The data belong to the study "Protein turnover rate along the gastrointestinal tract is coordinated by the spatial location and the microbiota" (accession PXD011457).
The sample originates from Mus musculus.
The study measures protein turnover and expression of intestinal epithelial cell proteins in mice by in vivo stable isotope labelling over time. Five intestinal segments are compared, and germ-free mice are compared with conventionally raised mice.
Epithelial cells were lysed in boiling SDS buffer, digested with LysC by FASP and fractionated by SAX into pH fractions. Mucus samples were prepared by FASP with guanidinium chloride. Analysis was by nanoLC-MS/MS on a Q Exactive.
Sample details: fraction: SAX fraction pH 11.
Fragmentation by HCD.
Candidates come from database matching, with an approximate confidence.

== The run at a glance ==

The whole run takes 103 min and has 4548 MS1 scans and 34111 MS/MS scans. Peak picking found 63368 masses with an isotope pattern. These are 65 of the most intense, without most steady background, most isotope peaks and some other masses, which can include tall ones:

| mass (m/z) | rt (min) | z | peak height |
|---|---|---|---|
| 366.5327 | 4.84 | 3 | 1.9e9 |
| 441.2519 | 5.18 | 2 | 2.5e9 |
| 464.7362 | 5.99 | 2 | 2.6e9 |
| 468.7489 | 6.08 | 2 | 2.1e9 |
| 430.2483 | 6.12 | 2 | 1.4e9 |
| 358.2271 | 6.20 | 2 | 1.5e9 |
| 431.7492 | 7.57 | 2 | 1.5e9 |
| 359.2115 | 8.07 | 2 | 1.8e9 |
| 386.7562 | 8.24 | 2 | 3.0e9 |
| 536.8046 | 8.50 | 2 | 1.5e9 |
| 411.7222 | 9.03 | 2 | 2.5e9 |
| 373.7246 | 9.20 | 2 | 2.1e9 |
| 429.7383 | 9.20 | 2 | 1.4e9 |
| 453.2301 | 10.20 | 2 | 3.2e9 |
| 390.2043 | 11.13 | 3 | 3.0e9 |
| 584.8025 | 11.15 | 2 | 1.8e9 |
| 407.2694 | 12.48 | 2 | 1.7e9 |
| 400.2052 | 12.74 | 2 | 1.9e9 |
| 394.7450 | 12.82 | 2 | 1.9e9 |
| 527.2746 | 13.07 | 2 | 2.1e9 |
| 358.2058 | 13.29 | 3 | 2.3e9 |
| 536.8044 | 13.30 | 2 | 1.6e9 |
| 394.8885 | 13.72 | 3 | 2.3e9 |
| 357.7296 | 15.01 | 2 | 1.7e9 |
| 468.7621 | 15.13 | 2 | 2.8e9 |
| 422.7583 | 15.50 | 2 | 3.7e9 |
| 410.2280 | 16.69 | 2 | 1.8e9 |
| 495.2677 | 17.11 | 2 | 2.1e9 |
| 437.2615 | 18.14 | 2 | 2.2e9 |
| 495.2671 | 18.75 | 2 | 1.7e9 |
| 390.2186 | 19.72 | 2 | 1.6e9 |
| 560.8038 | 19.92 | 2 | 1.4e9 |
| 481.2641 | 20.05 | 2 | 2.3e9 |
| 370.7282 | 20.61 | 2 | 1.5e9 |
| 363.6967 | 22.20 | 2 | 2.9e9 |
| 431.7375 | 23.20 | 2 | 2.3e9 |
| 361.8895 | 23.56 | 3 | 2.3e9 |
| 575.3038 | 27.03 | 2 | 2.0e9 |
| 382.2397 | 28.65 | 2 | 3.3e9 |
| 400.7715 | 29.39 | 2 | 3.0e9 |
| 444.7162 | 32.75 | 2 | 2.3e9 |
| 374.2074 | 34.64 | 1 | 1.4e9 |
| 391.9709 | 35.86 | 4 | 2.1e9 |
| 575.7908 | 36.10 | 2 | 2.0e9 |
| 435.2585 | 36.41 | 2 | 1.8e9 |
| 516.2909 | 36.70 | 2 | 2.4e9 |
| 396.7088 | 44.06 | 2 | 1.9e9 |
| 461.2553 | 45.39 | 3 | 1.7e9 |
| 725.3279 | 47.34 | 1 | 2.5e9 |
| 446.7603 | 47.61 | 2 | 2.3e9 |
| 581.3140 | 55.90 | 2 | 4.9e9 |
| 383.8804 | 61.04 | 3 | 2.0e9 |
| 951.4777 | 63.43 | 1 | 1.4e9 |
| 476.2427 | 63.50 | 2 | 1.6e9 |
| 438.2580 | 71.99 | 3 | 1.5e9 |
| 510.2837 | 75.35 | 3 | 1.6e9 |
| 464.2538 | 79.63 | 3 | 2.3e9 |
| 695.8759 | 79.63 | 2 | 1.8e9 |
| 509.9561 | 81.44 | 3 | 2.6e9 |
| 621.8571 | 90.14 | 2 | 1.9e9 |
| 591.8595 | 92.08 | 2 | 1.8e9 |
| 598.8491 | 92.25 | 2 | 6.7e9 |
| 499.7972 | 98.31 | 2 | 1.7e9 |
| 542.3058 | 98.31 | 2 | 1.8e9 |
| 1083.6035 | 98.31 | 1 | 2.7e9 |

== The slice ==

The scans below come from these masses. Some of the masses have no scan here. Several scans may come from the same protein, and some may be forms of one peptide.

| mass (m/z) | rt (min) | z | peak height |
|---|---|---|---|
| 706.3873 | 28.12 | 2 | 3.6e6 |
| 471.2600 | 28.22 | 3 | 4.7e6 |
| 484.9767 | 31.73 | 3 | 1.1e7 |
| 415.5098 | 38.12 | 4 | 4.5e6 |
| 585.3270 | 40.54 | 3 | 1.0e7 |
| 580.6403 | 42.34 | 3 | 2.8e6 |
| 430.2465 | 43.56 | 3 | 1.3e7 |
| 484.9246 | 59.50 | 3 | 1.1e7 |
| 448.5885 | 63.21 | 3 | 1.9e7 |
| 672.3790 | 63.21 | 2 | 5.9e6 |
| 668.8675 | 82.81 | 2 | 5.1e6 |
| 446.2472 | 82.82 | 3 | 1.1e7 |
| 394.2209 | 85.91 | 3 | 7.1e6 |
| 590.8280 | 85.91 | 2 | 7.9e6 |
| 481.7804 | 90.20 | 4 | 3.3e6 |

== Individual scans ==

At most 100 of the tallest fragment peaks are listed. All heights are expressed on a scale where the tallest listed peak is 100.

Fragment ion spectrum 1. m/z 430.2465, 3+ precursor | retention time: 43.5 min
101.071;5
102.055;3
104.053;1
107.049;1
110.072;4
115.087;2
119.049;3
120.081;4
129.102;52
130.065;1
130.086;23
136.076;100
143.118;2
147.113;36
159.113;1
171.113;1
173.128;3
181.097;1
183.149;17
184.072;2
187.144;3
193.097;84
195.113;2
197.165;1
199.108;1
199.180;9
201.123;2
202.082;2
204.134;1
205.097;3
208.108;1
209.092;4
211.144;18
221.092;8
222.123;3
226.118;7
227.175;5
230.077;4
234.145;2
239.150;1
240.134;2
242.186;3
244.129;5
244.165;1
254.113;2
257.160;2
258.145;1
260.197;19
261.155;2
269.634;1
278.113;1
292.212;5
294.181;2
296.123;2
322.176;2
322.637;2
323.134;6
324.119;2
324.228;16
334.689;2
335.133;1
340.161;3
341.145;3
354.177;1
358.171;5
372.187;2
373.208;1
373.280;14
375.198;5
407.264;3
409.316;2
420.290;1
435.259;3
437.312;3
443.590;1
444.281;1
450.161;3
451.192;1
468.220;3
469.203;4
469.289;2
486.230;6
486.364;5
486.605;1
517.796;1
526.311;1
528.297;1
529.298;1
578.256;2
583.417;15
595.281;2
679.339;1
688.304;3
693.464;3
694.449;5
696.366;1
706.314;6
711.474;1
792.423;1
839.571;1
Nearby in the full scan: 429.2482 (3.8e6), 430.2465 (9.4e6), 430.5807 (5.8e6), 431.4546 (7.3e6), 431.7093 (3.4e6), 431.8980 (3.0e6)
Top hit: GYNDKQPILLK (confident)
Labelled peaks:
mz,ion
101.071,imm. Q
129.102,y1-H2O
130.086,y1-NH3
136.076,imm. Y
147.113,y1
183.149,int PI-CO
187.144,y3++
193.097,a2
199.180,int IL-CO
202.082,int ND-CO
211.144,int PI
221.092,b2
226.118,int QP
227.175,int IL
230.077,int ND
242.186,y2-H2O
244.129,int DK
257.160,int KQ
260.197,y2
278.113,int YN
292.212,y5++
324.228,int PIL
335.133,b3
358.171,int NDK
372.187,int DKQ
373.280,y3
420.290,y7++
437.312,int PILL
450.161,b4
469.289,y8-NH3++
486.230,int NDKQ
486.364,y4
526.311,y9-NH3++
578.256,b5
583.417,y5
688.304,b6-H2O
694.449,y6-NH3
706.314,b6
711.474,y6
839.571,y7

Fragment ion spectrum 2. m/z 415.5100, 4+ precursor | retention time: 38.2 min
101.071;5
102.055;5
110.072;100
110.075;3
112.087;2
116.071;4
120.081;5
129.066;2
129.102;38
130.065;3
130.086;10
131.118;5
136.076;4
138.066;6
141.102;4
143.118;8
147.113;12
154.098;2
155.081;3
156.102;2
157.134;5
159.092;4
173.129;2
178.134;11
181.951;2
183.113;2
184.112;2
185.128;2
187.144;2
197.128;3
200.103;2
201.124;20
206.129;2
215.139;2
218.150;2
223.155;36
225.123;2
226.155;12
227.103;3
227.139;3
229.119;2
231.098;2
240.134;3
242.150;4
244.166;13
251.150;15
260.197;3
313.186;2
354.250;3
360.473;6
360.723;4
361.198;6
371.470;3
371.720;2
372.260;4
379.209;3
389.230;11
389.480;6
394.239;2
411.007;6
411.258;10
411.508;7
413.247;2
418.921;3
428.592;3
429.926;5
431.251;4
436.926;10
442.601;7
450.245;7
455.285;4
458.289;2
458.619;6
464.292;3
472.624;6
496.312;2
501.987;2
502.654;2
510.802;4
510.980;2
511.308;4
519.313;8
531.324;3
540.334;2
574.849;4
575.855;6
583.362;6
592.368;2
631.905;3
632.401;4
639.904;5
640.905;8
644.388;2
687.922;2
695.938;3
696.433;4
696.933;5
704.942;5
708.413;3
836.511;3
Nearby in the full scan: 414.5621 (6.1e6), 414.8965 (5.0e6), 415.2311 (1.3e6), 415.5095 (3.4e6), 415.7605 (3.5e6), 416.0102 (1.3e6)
Top hit: HIQALAIRRLDKPK (fairly confident)
Labelled peaks:
mz,ion
101.071,imm. Q
110.072,imm. H
112.087,imm. R-NH3
129.102,y1-H2O
130.086,y1-NH3
147.113,y1
157.134,int AL-CO
185.128,int AL
200.103,int QA
201.124,int LD-CO
223.155,a2
226.155,y2-H2O
227.139,y2-NH3
229.119,int LD
242.150,int IQ
244.166,y2
251.150,b2
313.186,int IQA
354.250,y3-H2O
361.198,b3-H2O
372.260,y3
379.209,b3
411.007,precursor-H2O++++
411.258,precursor-NH3++++
411.508,precursor-NH3++++ isotope
429.926,b11+++
450.245,b4
472.624,b12+++
540.334,y9-NH3++
631.905,y11-H2O++
632.401,y11-NH3++
644.388,b11++
695.938,y12-H2O++
696.433,y12-NH3++
696.933,y12-NH3++ isotope
704.942,y12++

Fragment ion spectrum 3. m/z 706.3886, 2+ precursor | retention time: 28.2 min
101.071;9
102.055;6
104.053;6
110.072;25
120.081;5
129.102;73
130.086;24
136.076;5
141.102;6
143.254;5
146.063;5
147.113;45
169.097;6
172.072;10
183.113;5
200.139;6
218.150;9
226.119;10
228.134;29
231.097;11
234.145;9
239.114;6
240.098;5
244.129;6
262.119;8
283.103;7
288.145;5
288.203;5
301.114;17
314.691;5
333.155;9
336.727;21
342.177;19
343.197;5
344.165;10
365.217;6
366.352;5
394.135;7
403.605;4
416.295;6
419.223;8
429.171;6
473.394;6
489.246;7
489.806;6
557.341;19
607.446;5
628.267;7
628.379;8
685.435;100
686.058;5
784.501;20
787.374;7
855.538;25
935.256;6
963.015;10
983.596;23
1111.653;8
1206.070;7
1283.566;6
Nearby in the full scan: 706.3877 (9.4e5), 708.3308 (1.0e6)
Top hit: NGEQQAVPALRTK (confident)
Labelled peaks:
mz,ion
101.071,imm. Q
102.055,imm. E
129.102,y1-H2O
130.086,y1-NH3
147.113,y1
172.072,b2
283.103,b3-H2O
301.114,b3
429.171,b4
628.267,b6
685.435,y6
784.501,y7
855.538,y8
983.596,y9
1111.653,y10

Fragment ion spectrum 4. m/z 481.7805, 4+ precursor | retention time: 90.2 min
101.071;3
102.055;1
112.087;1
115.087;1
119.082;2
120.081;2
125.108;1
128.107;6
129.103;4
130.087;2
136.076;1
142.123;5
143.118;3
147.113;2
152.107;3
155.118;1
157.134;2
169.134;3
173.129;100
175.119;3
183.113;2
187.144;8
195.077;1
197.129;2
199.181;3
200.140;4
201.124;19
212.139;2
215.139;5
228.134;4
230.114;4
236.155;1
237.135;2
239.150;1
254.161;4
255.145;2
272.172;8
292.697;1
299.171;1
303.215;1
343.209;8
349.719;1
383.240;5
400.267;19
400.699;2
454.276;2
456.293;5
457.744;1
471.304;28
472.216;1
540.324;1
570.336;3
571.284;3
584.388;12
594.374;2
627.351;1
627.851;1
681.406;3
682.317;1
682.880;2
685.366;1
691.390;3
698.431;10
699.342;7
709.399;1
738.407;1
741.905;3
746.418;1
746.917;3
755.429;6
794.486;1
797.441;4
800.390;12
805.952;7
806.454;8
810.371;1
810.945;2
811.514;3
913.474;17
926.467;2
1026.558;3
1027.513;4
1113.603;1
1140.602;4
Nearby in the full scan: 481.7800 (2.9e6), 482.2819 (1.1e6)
Top hit: SLLTQVRAEDLNIAPRK (confident)
Labelled peaks:
mz,ion
101.071,imm. Q
102.055,imm. E
112.087,imm. R-NH3
129.103,y1-H2O
130.087,y1-NH3
147.113,y1
173.129,a2
183.113,b2-H2O
187.144,int LT-CO
197.129,int LT-H2O
200.140,int QV-CO
201.124,b2
215.139,int LT
228.134,int QV
230.114,int TQ
236.155,y4++
254.161,int PR
292.697,y5++
299.171,int NIA
303.215,y2
349.719,y6++
383.240,y3-NH3
400.267,y3
454.276,y4-NH3
471.304,y4
472.216,int RAED
584.388,y5
681.406,y6-NH3
682.880,y12-NH3++
698.431,y6
746.418,y13-H2O++
746.917,y13-NH3++
755.429,y13++
794.486,y7-NH3
797.441,y14-NH3++
805.952,y14++
806.454,y14++ isotope
811.514,y7

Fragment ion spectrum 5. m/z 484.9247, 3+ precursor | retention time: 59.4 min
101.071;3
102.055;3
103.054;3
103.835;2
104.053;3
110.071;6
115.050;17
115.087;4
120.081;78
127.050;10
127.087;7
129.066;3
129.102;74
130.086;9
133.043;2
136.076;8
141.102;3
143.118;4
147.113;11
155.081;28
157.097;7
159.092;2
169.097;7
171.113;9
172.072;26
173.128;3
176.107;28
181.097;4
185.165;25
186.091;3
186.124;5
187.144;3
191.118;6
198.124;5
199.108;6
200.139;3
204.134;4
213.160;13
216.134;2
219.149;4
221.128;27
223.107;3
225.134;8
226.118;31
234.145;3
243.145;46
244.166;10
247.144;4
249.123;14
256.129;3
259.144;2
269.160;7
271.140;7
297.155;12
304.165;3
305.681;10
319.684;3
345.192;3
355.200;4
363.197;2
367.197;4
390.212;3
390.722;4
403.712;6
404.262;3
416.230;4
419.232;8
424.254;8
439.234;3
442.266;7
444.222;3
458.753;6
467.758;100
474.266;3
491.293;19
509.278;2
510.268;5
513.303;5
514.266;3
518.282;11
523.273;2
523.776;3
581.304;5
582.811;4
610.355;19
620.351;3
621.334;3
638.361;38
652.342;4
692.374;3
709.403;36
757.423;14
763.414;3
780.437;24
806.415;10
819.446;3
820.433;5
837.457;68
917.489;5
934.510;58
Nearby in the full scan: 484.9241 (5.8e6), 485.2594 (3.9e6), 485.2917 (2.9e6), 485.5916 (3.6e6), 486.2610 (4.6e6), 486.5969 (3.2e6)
Top hit: GGGVFTPGAAFSRTK (confident)
Labelled peaks:
mz,ion
101.071,int GA-CO
115.050,b2
120.081,imm. F
127.087,int PG-CO
129.066,int GA
129.102,y1-H2O
130.086,y1-NH3
147.113,y1
155.081,int PG
157.097,int GV
171.113,int TP-CO
172.072,b3
181.097,int TP-H2O
199.108,int TP
219.149,int VF-CO
221.128,int FT-CO
226.118,int PGA
243.145,a4
247.144,int VF
249.123,int FT
256.129,int TPG
271.140,b4
297.155,int PGAA
304.165,int GVF
319.684,y5++
355.200,y6++
390.722,y7++
404.262,y3
419.232,y8++
444.222,int PGAAF
458.753,y9-H2O++
467.758,y9++
474.266,y4-NH3
491.293,y4
509.278,y10-H2O++
518.282,y10++
582.811,y11-H2O++
620.351,y5-H2O
621.334,y5-NH3
638.361,y5
692.374,y6-NH3
709.403,y6
763.414,y7-NH3
780.437,y7
819.446,y8-H2O
820.433,y8-NH3
837.457,y8
917.489,y9-NH3
934.510,y9

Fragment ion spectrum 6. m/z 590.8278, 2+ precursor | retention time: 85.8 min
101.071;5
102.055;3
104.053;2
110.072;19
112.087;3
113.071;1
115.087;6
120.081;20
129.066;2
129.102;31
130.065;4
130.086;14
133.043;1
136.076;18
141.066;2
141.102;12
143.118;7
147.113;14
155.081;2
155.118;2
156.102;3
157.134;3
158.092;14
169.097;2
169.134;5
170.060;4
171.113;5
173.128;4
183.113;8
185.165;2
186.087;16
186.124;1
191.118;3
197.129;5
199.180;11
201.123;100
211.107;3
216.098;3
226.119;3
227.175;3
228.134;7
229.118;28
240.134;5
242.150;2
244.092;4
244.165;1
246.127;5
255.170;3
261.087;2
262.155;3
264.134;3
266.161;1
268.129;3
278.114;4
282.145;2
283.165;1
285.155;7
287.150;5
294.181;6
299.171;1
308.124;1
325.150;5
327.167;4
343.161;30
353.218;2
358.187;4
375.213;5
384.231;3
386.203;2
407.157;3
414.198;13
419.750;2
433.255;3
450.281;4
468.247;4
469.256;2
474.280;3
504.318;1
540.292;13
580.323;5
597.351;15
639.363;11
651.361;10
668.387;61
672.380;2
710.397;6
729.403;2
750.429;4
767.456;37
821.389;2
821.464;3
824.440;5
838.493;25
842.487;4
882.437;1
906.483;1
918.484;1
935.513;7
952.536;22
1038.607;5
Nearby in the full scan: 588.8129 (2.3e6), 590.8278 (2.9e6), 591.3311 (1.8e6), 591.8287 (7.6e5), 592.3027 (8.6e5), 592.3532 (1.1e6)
Top hit: DLNAVAFRFK (confident)
Labelled peaks:
mz,ion
112.087,imm. R-NH3
120.081,imm. F
129.102,y1-H2O
130.086,y1-NH3
143.118,int AV-CO
147.113,y1
158.092,int NA-CO
171.113,int AV
186.087,int NA
201.123,a2
211.107,b2-H2O
228.134,int LN
229.118,b2
242.150,int AVA
285.155,int NAV
294.181,y2
299.171,int LNA
325.150,b3-H2O
343.161,b3
375.213,int AFR
384.231,y6++
386.203,a4
414.198,b4
419.750,y7++
433.255,y3-NH3
450.281,y3
474.280,int VAFR
580.323,y4-NH3
597.351,y4
651.361,y5-NH3
668.387,y5
750.429,y6-NH3
767.456,y6
821.464,y7-NH3
838.493,y7
935.513,y8-NH3
952.536,y8
Likely also present: LLYNEVPVLGPYHKK [z=3] - b2 227.175, y5 672.380, y6 729.403, y7 842.487, y9 1038.607

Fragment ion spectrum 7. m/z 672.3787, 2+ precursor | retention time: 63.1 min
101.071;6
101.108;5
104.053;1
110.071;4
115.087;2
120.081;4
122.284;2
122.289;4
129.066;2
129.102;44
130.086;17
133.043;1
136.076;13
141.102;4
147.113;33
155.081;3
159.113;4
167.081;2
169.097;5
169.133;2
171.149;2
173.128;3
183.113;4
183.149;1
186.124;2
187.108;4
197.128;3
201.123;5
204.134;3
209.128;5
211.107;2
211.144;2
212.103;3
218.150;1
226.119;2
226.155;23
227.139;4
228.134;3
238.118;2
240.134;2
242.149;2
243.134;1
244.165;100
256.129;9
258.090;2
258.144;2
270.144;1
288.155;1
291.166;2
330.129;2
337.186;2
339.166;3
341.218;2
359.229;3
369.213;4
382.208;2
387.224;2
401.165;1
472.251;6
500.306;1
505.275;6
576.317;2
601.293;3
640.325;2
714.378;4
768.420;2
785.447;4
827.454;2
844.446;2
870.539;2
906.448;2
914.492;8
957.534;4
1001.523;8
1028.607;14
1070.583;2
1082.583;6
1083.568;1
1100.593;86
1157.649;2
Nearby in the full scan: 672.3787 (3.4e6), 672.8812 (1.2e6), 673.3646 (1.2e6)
Top hit: VSSLIERISDPK (confident)
Labelled peaks:
mz,ion
101.108,imm. K
129.102,y1-H2O
130.086,y1-NH3
147.113,y1
159.113,a2
169.097,b2-H2O
173.128,int SL-CO
183.113,int SL-H2O
187.108,b2
201.123,int SL
226.155,y2-H2O
227.139,y2-NH3
243.134,int IE
244.165,y2
256.129,b3-H2O
270.144,int SSL-H2O
288.155,int SSL
359.229,a4
369.213,b4-H2O
387.224,b4
472.251,int RISD
500.306,b5
768.420,b7-NH3
785.447,b7
844.446,y7
957.534,y8
1082.583,b10-H2O
1083.568,b10-NH3
1100.593,b10
1157.649,y10

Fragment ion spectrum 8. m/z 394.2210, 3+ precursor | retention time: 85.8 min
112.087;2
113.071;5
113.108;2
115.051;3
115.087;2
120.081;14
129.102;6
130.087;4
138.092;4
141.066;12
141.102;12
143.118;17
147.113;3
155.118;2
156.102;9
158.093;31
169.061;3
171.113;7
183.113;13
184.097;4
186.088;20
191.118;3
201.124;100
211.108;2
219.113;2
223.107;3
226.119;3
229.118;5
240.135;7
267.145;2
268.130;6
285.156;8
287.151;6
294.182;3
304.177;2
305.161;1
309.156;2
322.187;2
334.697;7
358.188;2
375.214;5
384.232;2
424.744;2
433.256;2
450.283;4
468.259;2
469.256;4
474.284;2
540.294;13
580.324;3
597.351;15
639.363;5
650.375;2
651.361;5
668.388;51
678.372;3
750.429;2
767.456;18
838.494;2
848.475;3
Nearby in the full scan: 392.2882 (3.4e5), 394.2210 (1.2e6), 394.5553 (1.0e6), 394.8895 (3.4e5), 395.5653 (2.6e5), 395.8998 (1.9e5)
Same neutral mass as scan 6, in a different charge state and at about the same time. The peaks in common include scan 6's y1, y2, y3, y4, y5, y6, y6++ and y7.
Top hit: DLNAVAFRFK (confident)
Labelled peaks:
mz,ion
112.087,imm. R-NH3
120.081,imm. F
129.102,y1-H2O
130.087,y1-NH3
143.118,int AV-CO
147.113,y1
158.093,int NA-CO
171.113,int AV
186.088,int NA
191.118,int AF-CO
201.124,a2
211.108,b2-H2O
219.113,int AF
229.118,b2
285.156,int NAV
294.182,y2
304.177,int FR
334.697,y5++
375.214,int AFR
384.232,y6++
433.256,y3-NH3
450.283,y3
468.259,y8-NH3++
474.284,int VAFR
580.324,y4-NH3
597.351,y4
651.361,y5-NH3
668.388,y5
750.429,y6-NH3
767.456,y6
838.494,y7

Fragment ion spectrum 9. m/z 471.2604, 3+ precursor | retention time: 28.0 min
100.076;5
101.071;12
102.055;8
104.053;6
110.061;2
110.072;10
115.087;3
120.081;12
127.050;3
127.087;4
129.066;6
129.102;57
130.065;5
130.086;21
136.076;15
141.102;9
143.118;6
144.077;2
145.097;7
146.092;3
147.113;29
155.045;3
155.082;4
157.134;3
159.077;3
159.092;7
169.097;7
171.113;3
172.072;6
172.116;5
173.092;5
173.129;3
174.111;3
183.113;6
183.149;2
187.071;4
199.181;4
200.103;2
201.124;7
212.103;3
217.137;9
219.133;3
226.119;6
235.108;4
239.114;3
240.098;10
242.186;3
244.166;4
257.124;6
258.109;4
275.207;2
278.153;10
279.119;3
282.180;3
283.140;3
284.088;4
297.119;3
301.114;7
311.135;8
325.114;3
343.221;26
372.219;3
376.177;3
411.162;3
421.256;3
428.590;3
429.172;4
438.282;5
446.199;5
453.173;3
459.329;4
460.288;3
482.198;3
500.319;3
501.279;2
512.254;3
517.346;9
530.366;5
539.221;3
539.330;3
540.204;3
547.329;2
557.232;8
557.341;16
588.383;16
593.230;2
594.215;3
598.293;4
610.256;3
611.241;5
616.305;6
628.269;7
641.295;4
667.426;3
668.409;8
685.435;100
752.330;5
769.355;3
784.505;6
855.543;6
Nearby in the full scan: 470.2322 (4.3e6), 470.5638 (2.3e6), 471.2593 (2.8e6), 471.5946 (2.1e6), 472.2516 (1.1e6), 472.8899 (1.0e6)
Same neutral mass as scan 3, at another charge and at about the same time. Recurring here: scan 3's b2, b3, b4, b6, y1, y6, y7 and y8.
Top hit: NGEQQAVPALRTK (confident)
Labelled peaks:
mz,ion
101.071,imm. Q
102.055,imm. E
129.102,y1-H2O
130.086,y1-NH3
141.102,int PA-CO
143.118,int AV-CO
144.077,a2
147.113,y1
155.045,b2-NH3
159.077,int GE-CO
169.097,int PA
171.113,int AV
172.072,b2
187.071,int GE
200.103,int QA
240.098,int EQ-H2O
257.124,int QQ
258.109,int EQ
282.180,int PAL
284.088,b3-NH3
301.114,b3
343.221,y6++
411.162,b4-H2O
429.172,b4
438.282,int PALR
500.319,y4-NH3
517.346,y4
539.221,b5-H2O
539.330,int PALRT
540.204,b5-NH3
547.329,y10-H2O++
557.232,b5
588.383,y5
610.256,b6-H2O
611.241,b6-NH3
628.269,b6
667.426,y6-H2O
668.409,y6-NH3
685.435,y6
784.505,y7
855.543,y8

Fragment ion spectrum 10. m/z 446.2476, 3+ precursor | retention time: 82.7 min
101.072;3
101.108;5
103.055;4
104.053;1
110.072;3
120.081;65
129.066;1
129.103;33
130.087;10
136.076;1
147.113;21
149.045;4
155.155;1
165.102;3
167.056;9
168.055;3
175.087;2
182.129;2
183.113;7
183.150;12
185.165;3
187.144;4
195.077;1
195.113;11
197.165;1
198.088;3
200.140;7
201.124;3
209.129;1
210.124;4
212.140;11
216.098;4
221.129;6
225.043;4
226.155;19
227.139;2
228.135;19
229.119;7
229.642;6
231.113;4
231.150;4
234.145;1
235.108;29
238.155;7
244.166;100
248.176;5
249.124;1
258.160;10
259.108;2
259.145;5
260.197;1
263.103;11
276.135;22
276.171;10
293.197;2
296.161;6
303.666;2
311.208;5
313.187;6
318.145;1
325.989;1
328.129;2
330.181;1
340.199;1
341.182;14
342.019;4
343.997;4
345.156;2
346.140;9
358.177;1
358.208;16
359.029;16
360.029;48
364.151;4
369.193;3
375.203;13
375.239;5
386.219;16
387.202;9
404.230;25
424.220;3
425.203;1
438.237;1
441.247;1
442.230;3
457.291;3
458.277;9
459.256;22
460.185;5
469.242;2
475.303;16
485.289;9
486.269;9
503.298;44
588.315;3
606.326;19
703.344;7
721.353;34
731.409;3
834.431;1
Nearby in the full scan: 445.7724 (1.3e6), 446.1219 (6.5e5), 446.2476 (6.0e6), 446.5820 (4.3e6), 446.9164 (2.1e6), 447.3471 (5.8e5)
Top hit: KFQVLDFTNPK (confident)
Labelled peaks:
mz,ion
101.072,imm. Q
101.108,a1
120.081,imm. F
129.103,y1-H2O
130.087,y1-NH3
147.113,y1
198.088,int TN-H2O
200.140,int QV-CO
201.124,int LD-CO
216.098,int TN
221.129,y4-H2O++
226.155,y2-H2O
227.139,y2-NH3
228.135,int QV
229.119,int LD
231.113,int FT-H2O
235.108,int DF-CO
244.166,y2
248.176,a2
249.124,int FT
258.160,b2-H2O
259.145,b2-NH3
263.103,int DF
276.135,int FQ
276.171,b2
303.666,y5++
340.199,y3-H2O
341.182,y3-NH3
346.140,int DFT-H2O
358.208,y3
364.151,int DFT
375.203,int FQV
386.219,b3-H2O
387.202,b3-NH3
404.230,b3
441.247,y4-H2O
442.230,y4-NH3
459.256,y4
475.303,a4
485.289,b4-H2O
486.269,b4-NH3
503.298,b4
588.315,y5-H2O
606.326,y5
703.344,y6-H2O
721.353,y6
731.409,b6
834.431,y7

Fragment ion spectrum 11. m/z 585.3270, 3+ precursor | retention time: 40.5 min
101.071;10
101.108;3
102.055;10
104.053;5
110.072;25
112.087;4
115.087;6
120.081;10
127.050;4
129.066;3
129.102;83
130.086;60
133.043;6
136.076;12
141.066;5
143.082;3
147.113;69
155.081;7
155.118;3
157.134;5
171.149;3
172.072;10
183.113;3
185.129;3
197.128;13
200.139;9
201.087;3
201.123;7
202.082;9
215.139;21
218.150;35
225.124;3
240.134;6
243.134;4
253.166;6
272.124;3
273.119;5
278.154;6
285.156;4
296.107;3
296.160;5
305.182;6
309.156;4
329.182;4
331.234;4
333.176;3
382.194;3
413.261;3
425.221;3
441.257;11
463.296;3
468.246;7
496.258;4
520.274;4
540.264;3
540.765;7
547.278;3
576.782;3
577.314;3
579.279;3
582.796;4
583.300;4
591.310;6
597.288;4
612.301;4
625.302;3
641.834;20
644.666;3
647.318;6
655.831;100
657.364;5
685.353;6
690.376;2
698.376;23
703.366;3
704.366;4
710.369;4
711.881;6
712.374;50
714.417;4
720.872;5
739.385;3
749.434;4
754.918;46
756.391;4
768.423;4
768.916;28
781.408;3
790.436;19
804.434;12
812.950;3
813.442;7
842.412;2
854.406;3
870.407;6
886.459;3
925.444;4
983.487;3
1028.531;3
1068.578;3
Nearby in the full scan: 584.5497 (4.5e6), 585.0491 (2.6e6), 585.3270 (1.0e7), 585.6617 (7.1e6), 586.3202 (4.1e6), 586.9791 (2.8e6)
Top hit: GNLRPSNSGRAAELLAK (confident)
Labelled peaks:
mz,ion
101.108,imm. K
102.055,imm. E
112.087,imm. R-NH3
115.087,int AA-CO
129.102,y1-H2O
130.086,y1-NH3
143.082,int AA
147.113,y1
157.134,int LA-CO
172.072,b2
185.129,int LA
200.139,y2-H2O
201.087,int AE
201.123,y2-NH3
202.082,int SN
215.139,int EL-CO
218.150,y2
225.124,int EL-H2O
243.134,int EL
272.124,int AAE
285.156,b3
331.234,y3
413.261,a4
441.257,b4
520.274,b10++
547.278,b11-NH3++
582.796,b12-NH3++
583.300,b12-NH3++ isotope
591.310,b12++
647.318,b13-NH3++
655.831,b13++
657.364,y13++
703.366,b14-H2O++
712.374,b14++
739.385,b7
768.916,b15++
804.434,b16++

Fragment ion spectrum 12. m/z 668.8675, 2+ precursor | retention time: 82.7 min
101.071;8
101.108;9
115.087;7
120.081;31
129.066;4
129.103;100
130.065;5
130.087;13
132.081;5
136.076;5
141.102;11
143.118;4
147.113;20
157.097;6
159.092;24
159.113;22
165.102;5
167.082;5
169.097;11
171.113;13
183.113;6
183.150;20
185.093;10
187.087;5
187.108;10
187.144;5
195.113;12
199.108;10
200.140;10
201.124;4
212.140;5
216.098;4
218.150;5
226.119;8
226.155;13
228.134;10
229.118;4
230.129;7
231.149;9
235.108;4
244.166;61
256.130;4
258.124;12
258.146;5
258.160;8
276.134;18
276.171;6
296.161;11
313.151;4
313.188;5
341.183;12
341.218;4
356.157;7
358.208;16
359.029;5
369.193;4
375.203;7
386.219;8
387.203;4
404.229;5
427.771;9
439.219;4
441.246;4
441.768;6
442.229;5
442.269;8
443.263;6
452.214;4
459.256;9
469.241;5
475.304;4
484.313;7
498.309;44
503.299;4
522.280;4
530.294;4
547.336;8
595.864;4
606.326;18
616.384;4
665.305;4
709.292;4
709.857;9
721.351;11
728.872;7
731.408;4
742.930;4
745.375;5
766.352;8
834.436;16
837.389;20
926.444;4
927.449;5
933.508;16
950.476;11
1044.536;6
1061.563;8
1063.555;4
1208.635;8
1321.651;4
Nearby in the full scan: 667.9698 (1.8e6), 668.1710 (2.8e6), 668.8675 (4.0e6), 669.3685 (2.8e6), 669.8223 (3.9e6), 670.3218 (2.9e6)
Same neutral mass as scan 10, in a different charge state and at about the same time. Shared peaks include that scan's b6, y1, y2, y3, y4, y5, y6 and y7.
Top hit: KFQVLDFTNPK (confident)
Labelled peaks:
mz,ion
101.071,imm. Q
101.108,a1
120.081,imm. F
129.103,y1-H2O
130.087,y1-NH3
147.113,y1
226.155,y2-H2O
244.166,y2
258.160,b2-H2O
276.171,b2
313.151,int TNP
341.183,y3-NH3
341.218,int QVL
358.208,y3
375.203,int FQV
386.219,b3-H2O
387.203,b3-NH3
404.229,b3
441.246,y4-H2O
442.229,y4-NH3
459.256,y4
475.304,a4
503.299,b4
522.280,y9-H2O++
606.326,y5
616.384,b5
721.351,y6
731.408,b6
834.436,y7
933.508,y8
1044.536,y9-NH3
1061.563,y9
1208.635,y10

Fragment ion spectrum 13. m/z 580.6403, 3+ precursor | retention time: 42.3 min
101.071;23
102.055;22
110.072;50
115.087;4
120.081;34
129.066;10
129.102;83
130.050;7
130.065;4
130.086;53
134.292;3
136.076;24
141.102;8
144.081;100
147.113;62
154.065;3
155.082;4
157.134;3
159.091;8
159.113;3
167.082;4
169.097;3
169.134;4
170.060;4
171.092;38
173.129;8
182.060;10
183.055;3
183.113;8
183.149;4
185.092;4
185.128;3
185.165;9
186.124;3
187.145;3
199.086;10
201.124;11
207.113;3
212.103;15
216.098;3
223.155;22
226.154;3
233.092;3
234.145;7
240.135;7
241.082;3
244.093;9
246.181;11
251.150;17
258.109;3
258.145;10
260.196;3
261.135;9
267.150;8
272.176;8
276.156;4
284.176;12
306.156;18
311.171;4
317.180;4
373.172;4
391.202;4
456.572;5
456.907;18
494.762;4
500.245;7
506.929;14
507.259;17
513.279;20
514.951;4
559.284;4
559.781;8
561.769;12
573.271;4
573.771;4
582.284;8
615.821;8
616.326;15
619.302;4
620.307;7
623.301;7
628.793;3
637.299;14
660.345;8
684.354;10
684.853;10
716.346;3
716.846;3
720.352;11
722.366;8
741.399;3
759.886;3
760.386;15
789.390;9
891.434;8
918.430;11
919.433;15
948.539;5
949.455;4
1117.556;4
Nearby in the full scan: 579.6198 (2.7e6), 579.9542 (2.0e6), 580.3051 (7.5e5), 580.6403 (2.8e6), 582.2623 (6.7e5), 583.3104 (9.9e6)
Top hit: unknown

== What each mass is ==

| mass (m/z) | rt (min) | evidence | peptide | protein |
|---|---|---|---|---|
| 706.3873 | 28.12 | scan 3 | NGEQQAVPALRTK | Pdia5 |
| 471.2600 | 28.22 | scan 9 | NGEQQAVPALRTK | Pdia5 |
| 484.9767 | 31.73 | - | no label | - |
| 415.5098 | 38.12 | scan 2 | HIQALAIRRLDKPK | Ide |
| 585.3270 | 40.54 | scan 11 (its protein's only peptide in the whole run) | GNLRPSNSGRAAELLAK | Ltn1 (rests on one peptide) |
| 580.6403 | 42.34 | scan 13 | no label | - |
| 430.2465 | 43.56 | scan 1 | GYNDKQPILLK | a variant or close relative of Ide |
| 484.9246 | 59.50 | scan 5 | GGGVFTPGAAFSRTK | Sccpdh |
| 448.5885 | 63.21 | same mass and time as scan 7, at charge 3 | VSSLIERISDPK | Pdia5 |
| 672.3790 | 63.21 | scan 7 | VSSLIERISDPK | Pdia5 |
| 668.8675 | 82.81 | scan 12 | KFQVLDFTNPK | Mrpl1 |
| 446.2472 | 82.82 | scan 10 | KFQVLDFTNPK | Mrpl1 |
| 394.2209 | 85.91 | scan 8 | DLNAVAFRFK | Ide |
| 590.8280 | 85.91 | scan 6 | DLNAVAFRFK | Ide |
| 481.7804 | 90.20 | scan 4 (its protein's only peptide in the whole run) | SLLTQVRAEDLNIAPRK | Ado (rests on one peptide) |

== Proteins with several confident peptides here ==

- Scans 1, 2, 6 and 8: 3 peptides of Insulin-degrading enzyme (Ide, Q9JHR7) or of its close relatives.
- Scans 3, 7 and 9: 2 peptides of Protein disulfide-isomerase A5 (Pdia5, Q921X9). These scans cover residues 24-35 and 358-370 of its 517 residues.